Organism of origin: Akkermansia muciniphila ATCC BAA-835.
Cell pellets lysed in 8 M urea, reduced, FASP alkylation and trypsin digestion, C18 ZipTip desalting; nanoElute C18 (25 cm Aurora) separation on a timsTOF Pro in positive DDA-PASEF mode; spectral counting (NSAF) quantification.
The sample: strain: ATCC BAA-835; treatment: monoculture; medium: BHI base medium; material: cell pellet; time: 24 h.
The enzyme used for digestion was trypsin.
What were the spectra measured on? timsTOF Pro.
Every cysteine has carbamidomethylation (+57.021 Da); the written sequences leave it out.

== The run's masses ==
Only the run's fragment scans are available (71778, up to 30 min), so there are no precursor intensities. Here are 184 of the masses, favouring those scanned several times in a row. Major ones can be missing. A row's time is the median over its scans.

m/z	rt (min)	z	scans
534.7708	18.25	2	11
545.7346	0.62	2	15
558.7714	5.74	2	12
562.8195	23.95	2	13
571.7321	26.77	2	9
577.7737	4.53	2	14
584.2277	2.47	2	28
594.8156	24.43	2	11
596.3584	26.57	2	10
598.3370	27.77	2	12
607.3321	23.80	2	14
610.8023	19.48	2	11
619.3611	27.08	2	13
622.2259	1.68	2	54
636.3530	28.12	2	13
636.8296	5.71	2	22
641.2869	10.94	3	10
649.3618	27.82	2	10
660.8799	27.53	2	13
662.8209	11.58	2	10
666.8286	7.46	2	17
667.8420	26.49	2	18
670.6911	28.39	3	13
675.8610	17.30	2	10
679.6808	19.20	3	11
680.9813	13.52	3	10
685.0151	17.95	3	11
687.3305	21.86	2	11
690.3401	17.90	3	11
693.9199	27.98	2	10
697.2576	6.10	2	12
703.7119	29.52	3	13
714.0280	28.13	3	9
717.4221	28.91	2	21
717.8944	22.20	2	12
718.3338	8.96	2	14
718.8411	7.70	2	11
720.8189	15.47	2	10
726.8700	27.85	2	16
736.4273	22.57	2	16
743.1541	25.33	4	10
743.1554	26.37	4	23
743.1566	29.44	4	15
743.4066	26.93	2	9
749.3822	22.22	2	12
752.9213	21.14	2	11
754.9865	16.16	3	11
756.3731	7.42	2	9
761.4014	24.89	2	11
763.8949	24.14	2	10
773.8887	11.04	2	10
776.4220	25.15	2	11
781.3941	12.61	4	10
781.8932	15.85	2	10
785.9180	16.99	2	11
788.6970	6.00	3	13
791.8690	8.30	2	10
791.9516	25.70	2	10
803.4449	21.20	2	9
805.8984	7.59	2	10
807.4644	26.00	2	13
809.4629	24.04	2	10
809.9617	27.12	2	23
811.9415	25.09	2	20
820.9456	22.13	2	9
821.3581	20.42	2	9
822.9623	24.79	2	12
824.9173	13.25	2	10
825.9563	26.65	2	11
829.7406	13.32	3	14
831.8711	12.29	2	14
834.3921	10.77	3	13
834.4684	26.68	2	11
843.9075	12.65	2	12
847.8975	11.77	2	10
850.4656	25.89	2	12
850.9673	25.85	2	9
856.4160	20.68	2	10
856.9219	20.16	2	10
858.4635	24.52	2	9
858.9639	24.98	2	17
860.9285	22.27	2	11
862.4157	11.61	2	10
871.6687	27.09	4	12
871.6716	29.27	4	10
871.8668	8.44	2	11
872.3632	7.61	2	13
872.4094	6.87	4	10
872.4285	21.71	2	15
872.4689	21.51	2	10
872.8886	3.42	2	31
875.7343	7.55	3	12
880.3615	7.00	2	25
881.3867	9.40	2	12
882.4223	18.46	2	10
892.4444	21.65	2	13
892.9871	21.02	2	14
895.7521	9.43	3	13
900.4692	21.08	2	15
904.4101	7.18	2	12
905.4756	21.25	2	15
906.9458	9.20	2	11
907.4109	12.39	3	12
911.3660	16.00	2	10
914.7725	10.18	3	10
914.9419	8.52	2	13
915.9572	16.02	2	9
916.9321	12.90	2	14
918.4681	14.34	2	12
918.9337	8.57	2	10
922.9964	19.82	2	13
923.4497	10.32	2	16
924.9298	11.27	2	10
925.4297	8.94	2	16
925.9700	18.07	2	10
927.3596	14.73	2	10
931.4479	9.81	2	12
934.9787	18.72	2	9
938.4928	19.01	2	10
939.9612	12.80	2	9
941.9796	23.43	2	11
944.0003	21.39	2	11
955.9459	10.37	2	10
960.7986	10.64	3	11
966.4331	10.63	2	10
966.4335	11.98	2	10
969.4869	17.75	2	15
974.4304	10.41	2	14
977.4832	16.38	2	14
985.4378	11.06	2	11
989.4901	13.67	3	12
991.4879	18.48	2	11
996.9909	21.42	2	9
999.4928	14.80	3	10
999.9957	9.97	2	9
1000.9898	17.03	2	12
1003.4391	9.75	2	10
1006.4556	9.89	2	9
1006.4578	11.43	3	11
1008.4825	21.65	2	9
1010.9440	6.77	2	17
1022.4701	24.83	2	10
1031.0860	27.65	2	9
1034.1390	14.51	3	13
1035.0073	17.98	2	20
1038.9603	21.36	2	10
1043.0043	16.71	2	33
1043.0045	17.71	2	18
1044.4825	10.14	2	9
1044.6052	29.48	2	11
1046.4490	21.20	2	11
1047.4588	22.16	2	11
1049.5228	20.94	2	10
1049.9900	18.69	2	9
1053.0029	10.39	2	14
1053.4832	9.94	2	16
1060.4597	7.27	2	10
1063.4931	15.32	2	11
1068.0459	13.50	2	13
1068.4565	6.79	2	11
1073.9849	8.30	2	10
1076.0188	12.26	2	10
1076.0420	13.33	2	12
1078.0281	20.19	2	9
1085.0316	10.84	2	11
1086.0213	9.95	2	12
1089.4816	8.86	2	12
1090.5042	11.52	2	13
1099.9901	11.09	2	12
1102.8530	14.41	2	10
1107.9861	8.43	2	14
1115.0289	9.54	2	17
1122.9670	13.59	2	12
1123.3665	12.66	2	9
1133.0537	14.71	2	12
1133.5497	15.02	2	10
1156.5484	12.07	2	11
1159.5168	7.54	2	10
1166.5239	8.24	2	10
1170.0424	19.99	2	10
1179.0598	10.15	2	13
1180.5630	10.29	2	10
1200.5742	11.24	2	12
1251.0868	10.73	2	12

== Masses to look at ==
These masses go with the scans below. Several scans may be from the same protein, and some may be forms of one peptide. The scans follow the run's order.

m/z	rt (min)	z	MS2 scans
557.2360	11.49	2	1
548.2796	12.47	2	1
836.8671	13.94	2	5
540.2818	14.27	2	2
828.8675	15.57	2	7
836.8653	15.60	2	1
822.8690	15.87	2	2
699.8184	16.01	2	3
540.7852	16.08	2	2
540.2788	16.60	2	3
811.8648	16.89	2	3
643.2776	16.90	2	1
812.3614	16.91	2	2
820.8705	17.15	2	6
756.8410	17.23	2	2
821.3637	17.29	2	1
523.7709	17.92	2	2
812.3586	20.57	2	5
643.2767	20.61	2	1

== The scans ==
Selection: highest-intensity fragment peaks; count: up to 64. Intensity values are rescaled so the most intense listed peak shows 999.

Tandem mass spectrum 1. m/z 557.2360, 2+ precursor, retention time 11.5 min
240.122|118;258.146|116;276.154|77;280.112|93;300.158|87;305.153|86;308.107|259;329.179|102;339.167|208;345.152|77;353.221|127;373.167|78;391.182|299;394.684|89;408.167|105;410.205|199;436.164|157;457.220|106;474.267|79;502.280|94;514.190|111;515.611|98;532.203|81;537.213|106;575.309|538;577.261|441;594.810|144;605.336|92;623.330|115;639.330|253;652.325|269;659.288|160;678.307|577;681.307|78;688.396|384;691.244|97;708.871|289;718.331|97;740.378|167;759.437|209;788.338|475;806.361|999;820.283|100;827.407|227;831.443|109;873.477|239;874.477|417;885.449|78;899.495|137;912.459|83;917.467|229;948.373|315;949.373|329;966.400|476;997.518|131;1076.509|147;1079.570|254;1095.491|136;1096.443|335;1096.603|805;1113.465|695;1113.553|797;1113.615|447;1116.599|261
Candidate peptides: {"FCQTWDEK": "near certain"}
Protein: Glutamate decarboxylase (Amuc_0372, B2UN99)
Peaks accounted for:
- 258.146: y2-H2O
- 276.154: y2
- 280.112: a2
- 308.107: b2
- 373.167: y3-H2O
- 391.182: y3
- 394.684: y6-H2O++
- 408.167: a3
- 436.164: b3
- 532.203: int TWDE
- 537.213: b4
- 577.261: y4
- 678.307: y5
- 806.361: y6
- 949.373: y7-NH3
- 966.400: y7
- 1113.465: p

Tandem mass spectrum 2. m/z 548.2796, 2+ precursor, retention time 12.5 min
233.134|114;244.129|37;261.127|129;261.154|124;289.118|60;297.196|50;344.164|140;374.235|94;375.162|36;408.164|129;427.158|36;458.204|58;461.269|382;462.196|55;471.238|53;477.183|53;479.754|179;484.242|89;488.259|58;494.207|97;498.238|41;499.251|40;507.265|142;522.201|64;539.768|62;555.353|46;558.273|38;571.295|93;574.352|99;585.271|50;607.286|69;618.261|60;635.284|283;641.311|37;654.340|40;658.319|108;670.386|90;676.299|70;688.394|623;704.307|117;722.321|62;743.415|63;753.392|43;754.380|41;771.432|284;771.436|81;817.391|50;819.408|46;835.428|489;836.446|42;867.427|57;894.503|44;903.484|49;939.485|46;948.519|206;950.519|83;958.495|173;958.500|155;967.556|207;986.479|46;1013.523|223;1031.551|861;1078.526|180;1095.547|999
Candidate peptides: {"M[Oxidation]LM[Oxidation]NLSINK": "toss-up", "M[Oxidation]LM[Oxidation]NISINK": "toss-up"}
Leucine and isoleucine cannot be told apart here.
Protein: Glutamate decarboxylase (Amuc_0372, B2UN99)
Peaks accounted for (top candidate):
- 244.129: y2-NH3
- 261.127: b2
- 261.154: y2
- 344.164: b3-CH4SO
- 374.235: y3
- 408.164: b3
- 458.204: b4-CH4SO
- 461.269: y4
- 462.196: int M[Oxidation]NLS
- 494.207: a4
- 522.201: b4
- 539.768: p-NH3++
- 574.352: y5
- 607.286: a5
- 618.261: b5-NH3
- 635.284: b5
- 658.319: b6-CH4SO
- 670.386: y6-H2O
- 688.394: y6
- 704.307: b6-H2O
- 722.321: b6
- 771.432: y7-CH4SO
- 817.391: b7-H2O
- 835.428: y7
- 948.519: y8
- 1095.547: p

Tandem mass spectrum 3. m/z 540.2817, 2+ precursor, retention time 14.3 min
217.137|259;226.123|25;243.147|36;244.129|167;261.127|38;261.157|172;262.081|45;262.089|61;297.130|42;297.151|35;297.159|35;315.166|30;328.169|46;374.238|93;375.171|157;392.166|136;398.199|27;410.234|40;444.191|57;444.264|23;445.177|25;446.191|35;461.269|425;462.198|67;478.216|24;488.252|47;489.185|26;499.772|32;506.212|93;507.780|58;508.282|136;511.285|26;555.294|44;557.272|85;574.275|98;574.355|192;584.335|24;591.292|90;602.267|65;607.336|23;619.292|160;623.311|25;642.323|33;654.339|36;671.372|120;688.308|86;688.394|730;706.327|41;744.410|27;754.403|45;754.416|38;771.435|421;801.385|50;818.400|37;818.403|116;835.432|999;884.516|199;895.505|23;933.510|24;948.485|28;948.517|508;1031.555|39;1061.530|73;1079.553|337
Candidate peptides: {"MLM[Oxidation]NLSINK": "toss-up", "MLM[Oxidation]NISINK": "toss-up"}
Leucine and isoleucine cannot be told apart here.
Protein: Glutamate decarboxylase (Amuc_0372, B2UN99)
Peaks accounted for (top candidate):
- 217.137: a2
- 243.147: y2-H2O
- 244.129: y2-NH3
- 261.127: int LM[Oxidation]
- 261.157: y2
- 315.166: int NLS
- 328.169: b3-CH4SO
- 374.238: y3
- 375.171: int LM[Oxidation]N
- 392.166: b3
- 461.269: y4
- 462.198: int M[Oxidation]NLS
- 478.216: a4
- 488.252: int LM[Oxidation]NL
- 489.185: b4-NH3
- 506.212: b4
- 508.282: p-CH4SO++
- 555.294: b5-CH4SO
- 574.355: y5
- 602.267: b5-NH3
- 619.292: b5
- 642.323: b6-CH4SO
- 671.372: y6-NH3
- 688.308: b6-H2O
- 688.394: y6
- 706.327: b6
- 771.435: y7-CH4SO
- 801.385: b7-H2O
- 818.403: y7-NH3
- 835.432: y7
- 884.516: y8-CH4SO
- 948.517: y8
- 1079.553: p

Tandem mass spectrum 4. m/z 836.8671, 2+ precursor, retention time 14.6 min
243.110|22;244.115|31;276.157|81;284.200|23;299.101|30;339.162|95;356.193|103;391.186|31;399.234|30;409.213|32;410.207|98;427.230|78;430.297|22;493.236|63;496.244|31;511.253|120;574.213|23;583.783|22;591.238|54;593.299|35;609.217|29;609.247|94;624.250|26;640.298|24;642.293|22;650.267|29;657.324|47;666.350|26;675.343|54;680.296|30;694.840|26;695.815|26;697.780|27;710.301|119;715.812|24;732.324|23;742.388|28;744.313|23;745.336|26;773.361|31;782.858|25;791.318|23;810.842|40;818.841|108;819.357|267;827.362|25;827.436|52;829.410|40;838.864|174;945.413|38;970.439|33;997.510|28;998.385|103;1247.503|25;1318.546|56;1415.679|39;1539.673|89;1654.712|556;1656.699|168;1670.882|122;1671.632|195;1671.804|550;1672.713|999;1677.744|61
Candidate peptides: {"QNLATFCQTW[Dioxidation]DEK": "very likely"}
Protein: Glutamate decarboxylase (Amuc_0372, B2UN99)
Peaks accounted for:
- 243.110: b2
- 276.157: y2
- 339.162: b3-NH3
- 356.193: b3
- 391.186: y3
- 399.234: a4
- 409.213: b4-H2O
- 410.207: b4-NH3
- 427.230: b4
- 511.253: b5-NH3
- 591.238: y4-H2O
- 609.247: y4
- 650.267: y10-H2O++
- 657.324: b6-H2O
- 675.343: b6
- 710.301: y5
- 715.812: y11++
- 945.413: b8-H2O
- 998.385: y7

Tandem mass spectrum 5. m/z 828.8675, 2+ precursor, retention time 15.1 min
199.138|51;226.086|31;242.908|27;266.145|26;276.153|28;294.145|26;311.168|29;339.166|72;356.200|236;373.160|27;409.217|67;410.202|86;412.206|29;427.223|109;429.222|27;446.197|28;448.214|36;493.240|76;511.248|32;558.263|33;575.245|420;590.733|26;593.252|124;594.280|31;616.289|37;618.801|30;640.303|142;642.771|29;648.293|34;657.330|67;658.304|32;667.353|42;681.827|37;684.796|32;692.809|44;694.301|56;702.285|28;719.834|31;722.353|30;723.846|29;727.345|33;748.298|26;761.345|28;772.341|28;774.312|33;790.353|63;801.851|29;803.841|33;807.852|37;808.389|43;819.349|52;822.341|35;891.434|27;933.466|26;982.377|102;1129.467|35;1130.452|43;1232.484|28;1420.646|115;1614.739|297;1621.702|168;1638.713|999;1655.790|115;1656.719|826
Candidate peptides: not identified

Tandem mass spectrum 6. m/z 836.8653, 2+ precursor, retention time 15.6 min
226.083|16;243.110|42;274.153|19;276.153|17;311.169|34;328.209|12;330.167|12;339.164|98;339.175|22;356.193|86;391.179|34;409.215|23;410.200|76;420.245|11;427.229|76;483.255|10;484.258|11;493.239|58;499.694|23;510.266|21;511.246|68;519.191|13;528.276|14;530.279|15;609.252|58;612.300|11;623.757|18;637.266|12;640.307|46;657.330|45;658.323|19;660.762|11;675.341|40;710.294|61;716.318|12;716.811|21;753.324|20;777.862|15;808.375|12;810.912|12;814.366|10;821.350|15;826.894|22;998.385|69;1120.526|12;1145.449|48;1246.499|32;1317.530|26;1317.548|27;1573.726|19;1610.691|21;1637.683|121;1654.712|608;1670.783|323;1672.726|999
The same precursor as scan 4. Shared peaks include that scan's b3, b4, b6, y2, y3, y4, y5 and y7.
Candidate peptides: {"QNLATFCQTW[Dioxidation]DEK": "very likely"}
Protein: Glutamate decarboxylase (Amuc_0372, B2UN99)
Peaks accounted for:
- 226.083: b2-NH3
- 243.110: b2
- 276.153: y2
- 339.164: b3-NH3
- 356.193: b3
- 391.179: y3
- 409.215: b4-H2O
- 410.200: b4-NH3
- 427.229: b4
- 499.694: y7++
- 510.266: b5-H2O
- 511.246: b5-NH3
- 528.276: b5
- 609.252: y4
- 623.757: y9++
- 657.330: b6-H2O
- 658.323: b6-NH3
- 675.341: b6
- 710.294: y5
- 998.385: y7
- 1145.449: y8
- 1246.499: y9
- 1317.548: y10
- 1672.726: p

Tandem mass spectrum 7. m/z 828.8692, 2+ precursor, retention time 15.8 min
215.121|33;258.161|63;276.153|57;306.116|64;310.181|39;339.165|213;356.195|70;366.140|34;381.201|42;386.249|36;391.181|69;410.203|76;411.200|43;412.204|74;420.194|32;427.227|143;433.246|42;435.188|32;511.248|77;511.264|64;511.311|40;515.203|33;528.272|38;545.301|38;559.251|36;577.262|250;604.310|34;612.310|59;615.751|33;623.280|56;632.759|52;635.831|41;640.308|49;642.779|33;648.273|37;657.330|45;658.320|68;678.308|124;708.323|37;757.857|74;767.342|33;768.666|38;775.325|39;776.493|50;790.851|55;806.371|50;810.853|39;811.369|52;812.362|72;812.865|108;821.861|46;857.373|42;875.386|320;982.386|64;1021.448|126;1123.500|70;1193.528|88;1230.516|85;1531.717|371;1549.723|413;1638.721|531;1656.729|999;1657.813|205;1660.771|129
Candidate peptides: unidentified

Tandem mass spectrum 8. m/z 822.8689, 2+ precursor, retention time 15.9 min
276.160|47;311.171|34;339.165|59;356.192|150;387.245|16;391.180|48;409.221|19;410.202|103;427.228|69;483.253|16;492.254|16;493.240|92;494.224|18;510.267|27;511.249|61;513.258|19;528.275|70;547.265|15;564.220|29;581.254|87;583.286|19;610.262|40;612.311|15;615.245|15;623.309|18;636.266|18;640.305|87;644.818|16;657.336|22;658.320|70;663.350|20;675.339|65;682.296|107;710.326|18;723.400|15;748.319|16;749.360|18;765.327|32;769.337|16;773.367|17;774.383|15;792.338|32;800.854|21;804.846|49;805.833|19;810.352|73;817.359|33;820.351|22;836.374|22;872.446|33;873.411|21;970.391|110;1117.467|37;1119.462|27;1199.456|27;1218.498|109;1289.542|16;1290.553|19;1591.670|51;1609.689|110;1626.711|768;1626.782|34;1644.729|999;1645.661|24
Compared with scan 6, this peptide measures about 27.99 Da lighter. The peaks in common include scan 6's b3, b4, b5, b6, y2 and y3. Shifted by that mass: that scan's y4 to 581.254, y5 to 682.296, y7 to 970.391, y8 to 1117.467, y9 to 1218.498.
Candidate peptides: {"QNLATFCQTW[Trp->Kynurenin]DEK": "very likely"}
Protein: Glutamate decarboxylase (Amuc_0372, B2UN99)
Peaks accounted for:
- 276.160: y2
- 339.165: b3-NH3
- 356.192: b3
- 391.180: y3
- 409.221: b4-H2O
- 410.202: b4-NH3
- 427.228: b4
- 510.267: b5-H2O
- 511.249: b5-NH3
- 528.275: b5
- 564.220: y4-NH3
- 581.254: y4
- 636.266: y10-H2O++
- 657.336: b6-H2O
- 658.320: b6-NH3
- 675.339: b6
- 682.296: y5
- 792.338: y6-H2O
- 810.352: y6
- 817.359: b7-H2O
- 970.391: y7
- 1117.467: y8
- 1218.498: y9
- 1289.542: y10
- 1290.553: y10 M+1
- 1644.729: p

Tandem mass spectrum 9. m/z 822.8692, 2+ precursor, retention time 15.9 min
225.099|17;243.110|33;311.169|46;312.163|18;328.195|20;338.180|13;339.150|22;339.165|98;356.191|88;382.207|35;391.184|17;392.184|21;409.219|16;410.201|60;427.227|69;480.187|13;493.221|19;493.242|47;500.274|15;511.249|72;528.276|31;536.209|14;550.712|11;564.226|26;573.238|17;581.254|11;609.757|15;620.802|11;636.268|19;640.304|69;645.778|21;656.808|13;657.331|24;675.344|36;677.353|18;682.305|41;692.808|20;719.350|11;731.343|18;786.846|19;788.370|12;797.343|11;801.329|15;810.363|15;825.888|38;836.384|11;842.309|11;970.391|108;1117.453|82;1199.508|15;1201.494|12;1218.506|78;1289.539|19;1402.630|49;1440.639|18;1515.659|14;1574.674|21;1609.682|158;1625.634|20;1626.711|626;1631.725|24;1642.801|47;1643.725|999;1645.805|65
Same precursor as scan 8 and at about the same time. Shared peaks include that scan's y3, y4, y5, y6, y7, y8, y9 and y10.
Candidate peptides: {"QNLATFCQTW[Trp->Kynurenin]DEK": "very likely"}
Protein: Glutamate decarboxylase (Amuc_0372, B2UN99)
Peaks accounted for:
- 225.099: b2-H2O
- 243.110: b2
- 328.195: a3
- 338.180: b3-H2O
- 339.165: b3-NH3
- 356.191: b3
- 391.184: y3
- 409.219: b4-H2O
- 410.201: b4-NH3
- 427.227: b4
- 480.187: int ATFC
- 511.249: b5-NH3
- 528.276: b5
- 550.712: y8-NH3++
- 564.226: y4-NH3
- 581.254: y4
- 609.757: y9++
- 636.268: y10-H2O++
- 657.331: b6-H2O
- 675.344: b6
- 682.305: y5
- 692.808: y11-H2O++
- 810.363: y6
- 970.391: y7
- 1117.453: y8
- 1201.494: y9-NH3
- 1218.506: y9
- 1289.539: y10
- 1402.630: y11

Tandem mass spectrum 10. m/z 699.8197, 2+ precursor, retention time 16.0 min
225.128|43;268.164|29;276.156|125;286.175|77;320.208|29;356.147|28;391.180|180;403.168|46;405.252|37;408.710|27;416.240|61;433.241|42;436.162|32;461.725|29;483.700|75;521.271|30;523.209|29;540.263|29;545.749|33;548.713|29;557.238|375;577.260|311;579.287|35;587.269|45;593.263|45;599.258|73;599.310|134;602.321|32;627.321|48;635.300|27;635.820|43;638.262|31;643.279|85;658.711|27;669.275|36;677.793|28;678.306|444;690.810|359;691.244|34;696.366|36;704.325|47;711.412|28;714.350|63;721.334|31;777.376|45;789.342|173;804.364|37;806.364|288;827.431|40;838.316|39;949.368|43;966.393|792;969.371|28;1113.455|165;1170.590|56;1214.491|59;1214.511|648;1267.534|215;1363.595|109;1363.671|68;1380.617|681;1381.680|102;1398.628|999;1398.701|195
Relative to scan 1, this peptide measures about 285.17 Da heavier. The peaks in common include scan 1's y2, y3, y4, y5, y6 and y7. Moved by the same mass: scan 1's b3 to 721.334 (b6 here).
Candidate peptides: {"LATFCQTWDEK": "near certain"}
Protein: Glutamate decarboxylase (Amuc_0372, B2UN99)
Peaks accounted for:
- 268.164: b3-H2O
- 276.156: y2
- 286.175: b3
- 391.180: y3
- 433.241: b4
- 436.162: int FCQ
- 483.700: y7++
- 557.238: y8++
- 577.260: y4
- 643.279: y10++
- 678.306: y5
- 690.810: p-H2O++
- 721.334: b6
- 789.342: y6-NH3
- 804.364: b7-H2O
- 806.364: y6
- 949.368: y7-NH3
- 966.393: y7
- 1113.455: y8
- 1214.511: y9
- 1267.534: y10-H2O
- 1398.628: p

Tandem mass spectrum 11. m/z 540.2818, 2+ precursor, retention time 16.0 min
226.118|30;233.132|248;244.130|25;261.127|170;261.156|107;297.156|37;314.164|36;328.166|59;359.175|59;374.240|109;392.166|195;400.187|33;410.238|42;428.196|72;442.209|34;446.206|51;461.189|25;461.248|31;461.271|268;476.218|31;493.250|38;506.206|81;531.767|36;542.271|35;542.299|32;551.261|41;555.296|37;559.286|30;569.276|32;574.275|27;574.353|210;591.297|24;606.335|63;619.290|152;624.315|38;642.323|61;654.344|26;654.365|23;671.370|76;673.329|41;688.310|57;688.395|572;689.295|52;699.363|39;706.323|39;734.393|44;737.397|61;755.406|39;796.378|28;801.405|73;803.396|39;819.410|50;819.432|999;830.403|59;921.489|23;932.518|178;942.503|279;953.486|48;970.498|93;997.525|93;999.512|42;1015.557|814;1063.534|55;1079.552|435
Candidate peptides: {"M[Oxidation]LMNLSINK": "toss-up", "M[Oxidation]LMNISINK": "toss-up"}
Leucine and isoleucine cannot be told apart here.
Protein: Glutamate decarboxylase (Amuc_0372, B2UN99)
Peaks accounted for (top candidate):
- 233.132: a2
- 244.130: y2-NH3
- 261.127: b2
- 261.156: y2
- 328.166: b3-CH4SO
- 359.175: int LMN
- 374.240: y3
- 392.166: b3
- 442.209: b4-CH4SO
- 446.206: int MNLS
- 461.271: y4
- 506.206: b4
- 531.767: p-NH3++
- 555.296: b5-CH4SO
- 574.353: y5
- 591.297: a5
- 619.290: b5
- 642.323: b6-CH4SO
- 671.370: y6-NH3
- 688.310: b6-H2O
- 688.395: y6
- 689.295: b6-NH3
- 706.323: b6
- 755.406: b7-CH4SO
- 801.405: b7-H2O
- 819.410: b7
- 819.432: y7
- 932.518: y8
- 1079.552: p
Looks chimeric with: M[Oxidation]LSQLFGNR, charge 2, m/z 541.27; its peaks: b4 476.218, y4 493.250, y5 606.335, y6 734.393

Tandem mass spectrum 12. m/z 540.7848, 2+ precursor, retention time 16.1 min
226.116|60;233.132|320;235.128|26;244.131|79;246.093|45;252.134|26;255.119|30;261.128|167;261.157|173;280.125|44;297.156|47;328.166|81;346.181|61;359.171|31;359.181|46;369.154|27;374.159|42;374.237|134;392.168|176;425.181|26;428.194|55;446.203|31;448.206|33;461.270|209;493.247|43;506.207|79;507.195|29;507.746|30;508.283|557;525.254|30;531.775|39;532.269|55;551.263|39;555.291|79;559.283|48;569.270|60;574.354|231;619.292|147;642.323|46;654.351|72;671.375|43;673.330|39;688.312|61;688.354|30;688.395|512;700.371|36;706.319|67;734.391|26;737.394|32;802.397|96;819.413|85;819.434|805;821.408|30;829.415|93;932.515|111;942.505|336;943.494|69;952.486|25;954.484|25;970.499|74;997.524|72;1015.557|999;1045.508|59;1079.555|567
Candidate peptides: {"M[Oxidation]LMNLSINK as its M+1 isotope": "toss-up", "M[Oxidation]LMNISINK as its M+1 isotope": "toss-up"}
Leucine and isoleucine cannot be told apart here.
Protein: Glutamate decarboxylase (Amuc_0372, B2UN99)
Peaks accounted for (top candidate):
- 233.132: a2
- 244.131: y2-NH3
- 261.128: b2
- 261.157: y2
- 328.166: b3-CH4SO
- 359.171: int LMN
- 374.159: b3-H2O
- 374.237: y3
- 392.168: b3
- 446.203: int MNLS
- 461.270: y4
- 506.207: b4
- 508.283: p-CH4SO++
- 531.775: p-NH3++
- 555.291: b5-CH4SO
- 574.354: y5
- 619.292: b5
- 642.323: b6-CH4SO
- 671.375: y6-NH3
- 688.312: b6-H2O
- 688.395: y6
- 706.319: b6
- 802.397: b7-NH3
- 819.413: b7
- 819.434: y7
- 932.515: y8
- 1079.555: p

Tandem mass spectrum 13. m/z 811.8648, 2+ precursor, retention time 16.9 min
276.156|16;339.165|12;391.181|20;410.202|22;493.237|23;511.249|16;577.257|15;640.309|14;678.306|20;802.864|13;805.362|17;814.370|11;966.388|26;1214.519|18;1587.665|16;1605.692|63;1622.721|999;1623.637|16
Candidate peptides: {"QNLAT[Dehydrated]FCQTWDEK": "toss-up"}
Protein: Glutamate decarboxylase (Amuc_0372, B2UN99), if the peptide is right
Peaks accounted for:
- 276.156: y2
- 339.165: b3-NH3
- 391.181: y3
- 410.202: b4-NH3
- 493.237: b5-NH3
- 577.257: y4
- 640.309: b6-NH3
- 678.306: y5
- 802.864: p-H2O++
- 966.388: y7
- 1214.519: b10-H2O
- 1622.721: p

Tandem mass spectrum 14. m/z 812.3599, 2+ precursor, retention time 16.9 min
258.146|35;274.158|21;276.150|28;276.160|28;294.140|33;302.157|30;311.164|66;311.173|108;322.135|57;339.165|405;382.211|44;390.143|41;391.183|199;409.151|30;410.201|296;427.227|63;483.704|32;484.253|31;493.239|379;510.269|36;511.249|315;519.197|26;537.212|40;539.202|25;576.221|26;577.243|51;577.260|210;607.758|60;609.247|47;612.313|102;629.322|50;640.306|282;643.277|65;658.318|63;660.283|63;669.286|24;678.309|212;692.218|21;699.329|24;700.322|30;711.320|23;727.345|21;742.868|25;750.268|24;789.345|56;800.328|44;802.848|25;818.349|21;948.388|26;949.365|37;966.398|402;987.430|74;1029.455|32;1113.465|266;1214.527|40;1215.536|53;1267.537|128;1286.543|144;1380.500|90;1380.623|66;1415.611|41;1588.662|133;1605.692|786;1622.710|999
Compared with scan 10, the neutral mass is about 225.08 Da heavier. The peaks in common include scan 10's y3, y4, y5, y7, y7++, y8, y9 and y10++. Shifted by that mass: scan 10's b3 to 511.249 (b5 here), b4 to 658.318 (b6 here).
Candidate peptides: {"[Gln->pyro-Glu]-QNLATFCQTWDEK": "near certain"}
Protein: Glutamate decarboxylase (Amuc_0372, B2UN99)
Peaks accounted for:
- 258.146: y2-H2O
- 276.160: y2
- 311.173: a3
- 322.135: b3-NH3
- 339.165: b3
- 382.211: a4
- 390.143: int CQT
- 391.183: y3
- 409.151: int TFC
- 410.201: b4
- 483.704: y7++
- 493.239: b5-H2O
- 511.249: b5
- 537.212: int TFCQ
- 576.221: int CQTW
- 577.260: y4
- 607.758: y9++
- 640.306: b6-H2O
- 643.277: y10++
- 658.318: b6
- 678.309: y5
- 789.345: y6-NH3
- 800.328: b7-H2O
- 818.349: b7
- 948.388: y7-H2O
- 949.365: y7-NH3
- 966.398: y7
- 1029.455: b9-H2O
- 1113.465: y8
- 1214.527: y9
- 1215.536: b10-H2O
- 1267.537: y10-H2O
- 1380.623: y11-H2O

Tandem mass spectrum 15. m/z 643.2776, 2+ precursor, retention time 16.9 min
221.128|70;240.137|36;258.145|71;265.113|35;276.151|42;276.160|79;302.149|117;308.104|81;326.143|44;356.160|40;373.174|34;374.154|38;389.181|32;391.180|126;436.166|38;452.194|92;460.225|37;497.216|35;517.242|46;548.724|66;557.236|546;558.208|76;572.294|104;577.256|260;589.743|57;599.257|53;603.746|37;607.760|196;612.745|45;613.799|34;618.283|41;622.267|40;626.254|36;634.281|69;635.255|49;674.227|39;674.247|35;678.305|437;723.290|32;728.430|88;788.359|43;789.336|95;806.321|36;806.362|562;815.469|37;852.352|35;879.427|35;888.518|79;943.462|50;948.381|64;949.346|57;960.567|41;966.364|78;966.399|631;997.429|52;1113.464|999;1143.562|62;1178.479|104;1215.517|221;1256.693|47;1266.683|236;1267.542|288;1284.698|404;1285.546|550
Compared with scan 10, the neutral mass is about 113.08 Da lighter. Shared peaks include scan 10's y2, y3, y4, y5, y6, y7, y8 and y8++.
Candidate peptides: {"ATFCQTWDEK": "near certain"}
Protein: Glutamate decarboxylase (Amuc_0372, B2UN99)
Peaks accounted for:
- 258.145: y2-H2O
- 276.151: y2
- 302.149: b3-H2O
- 308.104: int FC
- 373.174: y3-H2O
- 374.154: y3-NH3
- 391.180: y3
- 436.166: int FCQ
- 548.724: y8-NH3++
- 557.236: y8++
- 577.256: y4
- 599.257: y9-NH3++
- 607.760: y9++
- 634.281: p-H2O++
- 678.305: y5
- 788.359: y6-H2O
- 789.336: y6-NH3
- 806.362: y6
- 948.381: y7-H2O
- 966.399: y7
- 1113.464: y8
- 1285.546: p

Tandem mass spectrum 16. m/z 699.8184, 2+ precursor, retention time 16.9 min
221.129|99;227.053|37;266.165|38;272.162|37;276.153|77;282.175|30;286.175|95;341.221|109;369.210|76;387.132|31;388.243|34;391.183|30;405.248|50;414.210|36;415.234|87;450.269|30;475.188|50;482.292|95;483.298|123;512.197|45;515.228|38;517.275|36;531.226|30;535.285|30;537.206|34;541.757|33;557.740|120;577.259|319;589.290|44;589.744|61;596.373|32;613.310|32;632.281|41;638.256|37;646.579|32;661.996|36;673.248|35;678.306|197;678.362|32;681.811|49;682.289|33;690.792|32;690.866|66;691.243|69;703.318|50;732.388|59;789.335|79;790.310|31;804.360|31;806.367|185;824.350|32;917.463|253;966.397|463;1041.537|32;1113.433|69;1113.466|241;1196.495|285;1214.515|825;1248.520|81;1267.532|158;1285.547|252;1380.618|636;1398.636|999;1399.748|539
Same precursor as scan 10. Recurring here: scan 10's y2, y3, y4, y5, y6, y7, y8 and y9.
Candidate peptides: {"LATFCQTWDEK": "near certain"}
Protein: Glutamate decarboxylase (Amuc_0372, B2UN99)
Peaks accounted for:
- 276.153: y2
- 286.175: b3
- 391.183: y3
- 415.234: b4-H2O
- 475.188: y7-NH3++
- 577.259: y4
- 678.306: y5
- 703.318: b6-H2O
- 789.335: y6-NH3
- 804.360: b7-H2O
- 806.367: y6
- 966.397: y7
- 1113.466: y8
- 1196.495: y9-H2O
- 1214.515: y9
- 1267.532: y10-H2O
- 1285.547: y10
- 1398.636: p

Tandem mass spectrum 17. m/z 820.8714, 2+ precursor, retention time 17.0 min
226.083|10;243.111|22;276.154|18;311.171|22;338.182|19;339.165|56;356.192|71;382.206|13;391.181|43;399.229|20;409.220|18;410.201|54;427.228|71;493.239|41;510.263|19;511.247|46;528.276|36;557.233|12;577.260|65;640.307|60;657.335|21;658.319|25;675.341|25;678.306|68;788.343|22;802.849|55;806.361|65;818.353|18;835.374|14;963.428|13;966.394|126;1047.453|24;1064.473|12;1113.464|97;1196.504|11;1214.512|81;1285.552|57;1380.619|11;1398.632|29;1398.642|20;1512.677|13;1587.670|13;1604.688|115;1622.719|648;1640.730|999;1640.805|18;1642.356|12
Compared with scan 8, the neutral mass is about 4.00 Da lighter. The peaks in common include that scan's b3, b4, b5, b6, y2 and y3. Shifted by that mass: that scan's y4 to 577.260, y5 to 678.306, y6 to 806.361, y7 to 966.394, y8 to 1113.464.
Candidate peptides: {"QNLATFCQTWDEK": "near certain"}
Protein: Glutamate decarboxylase (Amuc_0372, B2UN99)
Peaks accounted for:
- 226.083: b2-NH3
- 243.111: b2
- 276.154: y2
- 338.182: b3-H2O
- 339.165: b3-NH3
- 356.192: b3
- 391.181: y3
- 409.220: b4-H2O
- 410.201: b4-NH3
- 427.228: b4
- 510.263: b5-H2O
- 511.247: b5-NH3
- 528.276: b5
- 557.233: y8++
- 577.260: y4
- 657.335: b6-H2O
- 658.319: b6-NH3
- 675.341: b6
- 678.306: y5
- 806.361: y6
- 818.353: b7-NH3
- 835.374: b7
- 963.428: b8
- 966.394: y7
- 1047.453: b9-NH3
- 1064.473: b9
- 1113.464: y8
- 1196.504: y9-H2O
- 1214.512: y9
- 1285.552: y10
- 1380.619: y11-H2O
- 1398.632: y11
- 1512.677: y12
- 1640.730: p

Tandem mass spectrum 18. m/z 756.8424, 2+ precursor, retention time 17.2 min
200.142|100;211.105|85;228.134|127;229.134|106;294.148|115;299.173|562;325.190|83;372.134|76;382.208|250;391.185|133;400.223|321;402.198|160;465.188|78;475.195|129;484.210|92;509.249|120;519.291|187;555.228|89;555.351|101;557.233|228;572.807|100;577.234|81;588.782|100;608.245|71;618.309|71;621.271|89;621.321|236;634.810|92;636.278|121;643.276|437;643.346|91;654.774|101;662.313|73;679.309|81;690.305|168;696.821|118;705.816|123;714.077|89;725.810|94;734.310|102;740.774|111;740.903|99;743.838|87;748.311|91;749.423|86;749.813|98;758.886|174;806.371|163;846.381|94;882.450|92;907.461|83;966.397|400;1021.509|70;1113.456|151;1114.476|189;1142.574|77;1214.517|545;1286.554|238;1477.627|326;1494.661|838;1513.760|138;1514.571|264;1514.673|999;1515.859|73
Against scan 10, this peptide measures about 114.05 Da heavier. Recurring here: that scan's y3, y6, y7, y8, y8++, y9 and y10++. Shifted by that mass: that scan's b3 to 400.223 (b4 here).
Candidate peptides: {"NLATFCQTWDEK": "near certain"}
Protein: Glutamate decarboxylase (Amuc_0372, B2UN99)
Peaks accounted for:
- 200.142: a2
- 211.105: b2-NH3
- 228.134: b2
- 299.173: b3
- 382.208: b4-H2O
- 391.185: y3
- 400.223: b4
- 475.195: y7-NH3++
- 557.233: y8++
- 643.276: y10++
- 690.305: b6-NH3
- 806.371: y6
- 966.397: y7
- 1113.456: y8
- 1214.517: y9

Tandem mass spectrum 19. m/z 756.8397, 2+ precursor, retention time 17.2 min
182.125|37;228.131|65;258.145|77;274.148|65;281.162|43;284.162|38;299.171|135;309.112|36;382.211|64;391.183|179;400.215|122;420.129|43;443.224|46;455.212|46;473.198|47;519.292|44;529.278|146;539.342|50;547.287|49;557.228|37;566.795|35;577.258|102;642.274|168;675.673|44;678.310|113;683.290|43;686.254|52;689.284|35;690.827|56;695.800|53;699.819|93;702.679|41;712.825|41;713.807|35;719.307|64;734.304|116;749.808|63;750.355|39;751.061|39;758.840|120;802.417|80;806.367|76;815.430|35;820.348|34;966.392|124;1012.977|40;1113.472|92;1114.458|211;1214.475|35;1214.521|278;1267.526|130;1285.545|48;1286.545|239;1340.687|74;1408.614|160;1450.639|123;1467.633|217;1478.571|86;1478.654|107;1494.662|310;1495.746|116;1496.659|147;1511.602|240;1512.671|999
The same precursor as scan 18 and at about the same time. Recurring here: scan 18's b3, b4, y3, y6, y7, y8, y8++ and y9.
Candidate peptides: {"NLATFCQTWDEK": "near certain"}
Protein: Glutamate decarboxylase (Amuc_0372, B2UN99)
Peaks accounted for:
- 228.131: b2
- 258.145: y2-H2O
- 281.162: b3-H2O
- 299.171: b3
- 382.211: b4-H2O
- 391.183: y3
- 400.215: b4
- 519.292: a5
- 529.278: b5-H2O
- 547.287: b5
- 557.228: y8++
- 577.258: y4
- 678.310: y5
- 690.827: y11-H2O++
- 699.819: y11++
- 806.367: y6
- 966.392: y7
- 1113.472: y8
- 1214.521: y9
- 1267.526: y10-H2O
- 1285.545: y10
- 1512.671: p

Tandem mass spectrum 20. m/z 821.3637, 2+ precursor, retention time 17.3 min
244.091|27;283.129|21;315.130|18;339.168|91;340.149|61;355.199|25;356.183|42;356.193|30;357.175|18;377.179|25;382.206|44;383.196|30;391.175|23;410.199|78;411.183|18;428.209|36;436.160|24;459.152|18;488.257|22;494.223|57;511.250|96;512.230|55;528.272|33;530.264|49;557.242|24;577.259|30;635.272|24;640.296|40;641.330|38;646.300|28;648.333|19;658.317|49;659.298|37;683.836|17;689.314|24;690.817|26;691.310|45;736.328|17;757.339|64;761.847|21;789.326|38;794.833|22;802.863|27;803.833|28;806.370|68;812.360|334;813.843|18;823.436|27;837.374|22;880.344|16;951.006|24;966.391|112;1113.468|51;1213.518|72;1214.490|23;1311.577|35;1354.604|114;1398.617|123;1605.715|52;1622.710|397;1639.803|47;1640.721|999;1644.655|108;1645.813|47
Against scan 17, the neutral mass is about 0.98 Da heavier. Shared peaks include that scan's y3, y4, y6, y7, y8, y8++, y9 and y11. Shifted by that mass: scan 17's b2 to 244.091, b3 to 357.175, b4 to 428.209.
Candidate peptides: {"QN[Deamidated]LATFCQTWDEK": "near certain"}
Protein: Glutamate decarboxylase (Amuc_0372, B2UN99)
Peaks accounted for:
- 244.091: b2
- 339.168: b3-H2O
- 340.149: b3-NH3
- 357.175: b3
- 391.175: y3
- 410.199: b4-H2O
- 411.183: b4-NH3
- 428.209: b4
- 436.160: int FCQ
- 511.250: b5-H2O
- 512.230: b5-NH3
- 557.242: y8++
- 577.259: y4
- 658.317: b6-H2O
- 659.298: b6-NH3
- 690.817: y11-H2O++
- 691.310: y11-NH3++
- 757.339: y12++
- 789.326: y6-NH3
- 806.370: y6
- 812.360: p-H2O++
- 966.391: y7
- 1113.468: y8
- 1214.490: y9
- 1398.617: y11

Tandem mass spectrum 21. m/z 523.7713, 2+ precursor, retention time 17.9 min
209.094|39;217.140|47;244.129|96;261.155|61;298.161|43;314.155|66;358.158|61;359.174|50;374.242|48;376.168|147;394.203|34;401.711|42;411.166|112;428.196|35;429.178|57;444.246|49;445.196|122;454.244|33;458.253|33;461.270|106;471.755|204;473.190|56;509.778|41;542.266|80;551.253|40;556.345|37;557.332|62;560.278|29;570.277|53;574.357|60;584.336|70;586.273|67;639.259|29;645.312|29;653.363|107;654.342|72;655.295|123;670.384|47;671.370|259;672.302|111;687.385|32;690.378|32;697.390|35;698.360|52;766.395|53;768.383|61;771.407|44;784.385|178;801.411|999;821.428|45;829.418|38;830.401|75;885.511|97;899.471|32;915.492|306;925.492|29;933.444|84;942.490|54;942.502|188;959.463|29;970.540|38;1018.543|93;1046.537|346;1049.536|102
Candidate peptides: {"MLMN[Ammonia-loss]LSINK": "long shot", "MLMN[Ammonia-loss]ISINK": "long shot"}
Leucine and isoleucine cannot be told apart here.
Protein: Glutamate decarboxylase (Amuc_0372, B2UN99), if the peptide is right
Peaks accounted for (top candidate):
- 217.140: a2
- 244.129: y2-NH3
- 261.155: y2
- 358.158: b3-H2O
- 374.242: y3
- 376.168: b3
- 401.711: y7++
- 429.178: int MN[Ammonia-loss]LS
- 444.246: y4-NH3
- 445.196: a4
- 458.253: y8++
- 461.270: y4
- 473.190: b4
- 556.345: y5-H2O
- 557.332: y5-NH3
- 574.357: y5
- 586.273: b5
- 653.363: y6-H2O
- 654.342: y6-NH3
- 655.295: b6-H2O
- 671.370: y6
- 768.383: b7-H2O
- 915.492: y8
- 1046.537: p

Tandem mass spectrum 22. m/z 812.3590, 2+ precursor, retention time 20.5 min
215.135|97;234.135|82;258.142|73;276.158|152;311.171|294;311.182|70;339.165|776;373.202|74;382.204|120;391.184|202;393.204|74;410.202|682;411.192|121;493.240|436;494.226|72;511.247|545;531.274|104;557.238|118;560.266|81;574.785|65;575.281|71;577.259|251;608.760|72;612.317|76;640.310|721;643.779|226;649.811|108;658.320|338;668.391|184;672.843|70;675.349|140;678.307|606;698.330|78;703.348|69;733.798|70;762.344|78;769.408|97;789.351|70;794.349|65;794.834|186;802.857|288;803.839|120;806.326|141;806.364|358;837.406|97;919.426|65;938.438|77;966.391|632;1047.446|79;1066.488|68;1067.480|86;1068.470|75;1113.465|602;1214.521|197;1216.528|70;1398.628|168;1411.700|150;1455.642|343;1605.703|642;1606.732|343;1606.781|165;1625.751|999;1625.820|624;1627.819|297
Same precursor as scan 14, but 4 min later. Recurring here: scan 14's b6, y2, y3, y4, y5, y7, y8 and y9.
Candidate peptides: {"[Gln->pyro-Glu]-QNLATFCQTWDEK": "near certain"}
Protein: Glutamate decarboxylase (Amuc_0372, B2UN99)
Peaks accounted for:
- 258.142: y2-H2O
- 276.158: y2
- 311.171: a3
- 339.165: b3
- 391.184: y3
- 410.202: b4
- 493.240: b5-H2O
- 494.226: b5-NH3
- 511.247: b5
- 557.238: y8++
- 577.259: y4
- 640.310: b6-H2O
- 658.320: b6
- 678.307: y5
- 789.351: y6-NH3
- 803.839: p-NH3++
- 806.364: y6
- 966.391: y7
- 1047.446: b9
- 1113.465: y8
- 1214.521: y9
- 1216.528: b10-NH3
- 1398.628: y11

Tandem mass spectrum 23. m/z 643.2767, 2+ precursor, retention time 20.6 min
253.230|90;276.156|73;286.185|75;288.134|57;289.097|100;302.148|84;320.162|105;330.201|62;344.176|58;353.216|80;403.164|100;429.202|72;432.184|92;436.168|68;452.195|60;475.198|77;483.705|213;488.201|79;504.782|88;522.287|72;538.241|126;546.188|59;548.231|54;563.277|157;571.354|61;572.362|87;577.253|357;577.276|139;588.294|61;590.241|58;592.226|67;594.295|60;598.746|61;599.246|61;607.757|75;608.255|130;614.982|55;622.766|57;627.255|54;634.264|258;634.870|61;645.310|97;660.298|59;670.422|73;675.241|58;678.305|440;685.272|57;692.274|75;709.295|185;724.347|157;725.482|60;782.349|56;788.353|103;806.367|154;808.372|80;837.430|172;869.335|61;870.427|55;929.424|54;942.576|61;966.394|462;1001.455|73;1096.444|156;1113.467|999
Same precursor as scan 15, but 4 min later. The peaks in common include scan 15's y2, y4, y5, y6, y7, y8 and y9++.
Candidate peptides: {"ATFCQTWDEK": "near certain"}
Protein: Glutamate decarboxylase (Amuc_0372, B2UN99)
Peaks accounted for:
- 276.156: y2
- 288.134: int TW
- 289.097: int CQ
- 302.148: b3-H2O
- 320.162: b3
- 403.164: int TWD
- 436.168: int FCQ
- 475.198: y7-NH3++
- 483.705: y7++
- 548.231: y8-H2O++
- 577.253: y4
- 590.241: b5-H2O
- 598.746: y9-H2O++
- 599.246: y9-NH3++
- 607.757: y9++
- 608.255: b5
- 634.264: p-H2O++
- 660.298: y5-H2O
- 678.305: y5
- 692.274: b6-NH3
- 709.295: b6
- 788.353: y6-H2O
- 806.367: y6
- 966.394: y7
- 1096.444: y8-NH3
- 1113.467: y8

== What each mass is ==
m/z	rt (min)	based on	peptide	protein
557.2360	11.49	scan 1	FCQTWDEK	Glutamate decarboxylase (B2UN99)
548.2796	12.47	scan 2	M[Oxidation]LM[Oxidation]NLSINK (I or L uncertain)	Glutamate decarboxylase (B2UN99)
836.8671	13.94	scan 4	QNLATFCQTW[Dioxidation]DEK	Glutamate decarboxylase (B2UN99)
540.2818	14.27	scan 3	MLM[Oxidation]NLSINK (I or L uncertain)	Glutamate decarboxylase (B2UN99)
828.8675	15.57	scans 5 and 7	unassigned	-
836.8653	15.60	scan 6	QNLATFCQTW[Dioxidation]DEK	Glutamate decarboxylase (B2UN99)
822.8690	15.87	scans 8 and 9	QNLATFCQTW[Trp->Kynurenin]DEK	Glutamate decarboxylase (B2UN99)
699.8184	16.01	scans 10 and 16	LATFCQTWDEK	Glutamate decarboxylase (B2UN99)
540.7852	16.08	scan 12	M[Oxidation]LMNLSINK as its M+1 isotope (I or L uncertain)	Glutamate decarboxylase (B2UN99)
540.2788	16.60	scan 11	M[Oxidation]LMNLSINK (I or L uncertain)	Glutamate decarboxylase (B2UN99)
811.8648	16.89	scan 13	QNLAT[Dehydrated]FCQTWDEK (only a guess)	Glutamate decarboxylase (B2UN99), if the peptide is right
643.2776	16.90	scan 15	ATFCQTWDEK	Glutamate decarboxylase (B2UN99)
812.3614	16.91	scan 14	[Gln->pyro-Glu]-QNLATFCQTWDEK	Glutamate decarboxylase (B2UN99)
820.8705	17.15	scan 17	QNLATFCQTWDEK	Glutamate decarboxylase (B2UN99)
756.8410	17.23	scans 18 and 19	NLATFCQTWDEK	Glutamate decarboxylase (B2UN99)
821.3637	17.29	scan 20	QN[Deamidated]LATFCQTWDEK	Glutamate decarboxylase (B2UN99)
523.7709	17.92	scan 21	MLMN[Ammonia-loss]LSINK (only a guess)	Glutamate decarboxylase (B2UN99), if the peptide is right
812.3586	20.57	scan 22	[Gln->pyro-Glu]-QNLATFCQTWDEK	Glutamate decarboxylase (B2UN99)
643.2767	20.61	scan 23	ATFCQTWDEK	Glutamate decarboxylase (B2UN99)

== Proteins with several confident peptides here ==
- Scans 1, 2, 3, 4, 6, 8, 9, 10, 11, 12, 14, 15, 16, 17, 18, 19, 20, 22 and 23: 6 peptides of Glutamate decarboxylase (Amuc_0372, B2UN99). These scans cover residues 58-70 and 74-82 of its 466 residues. Scans 13 and 21 may belong here too.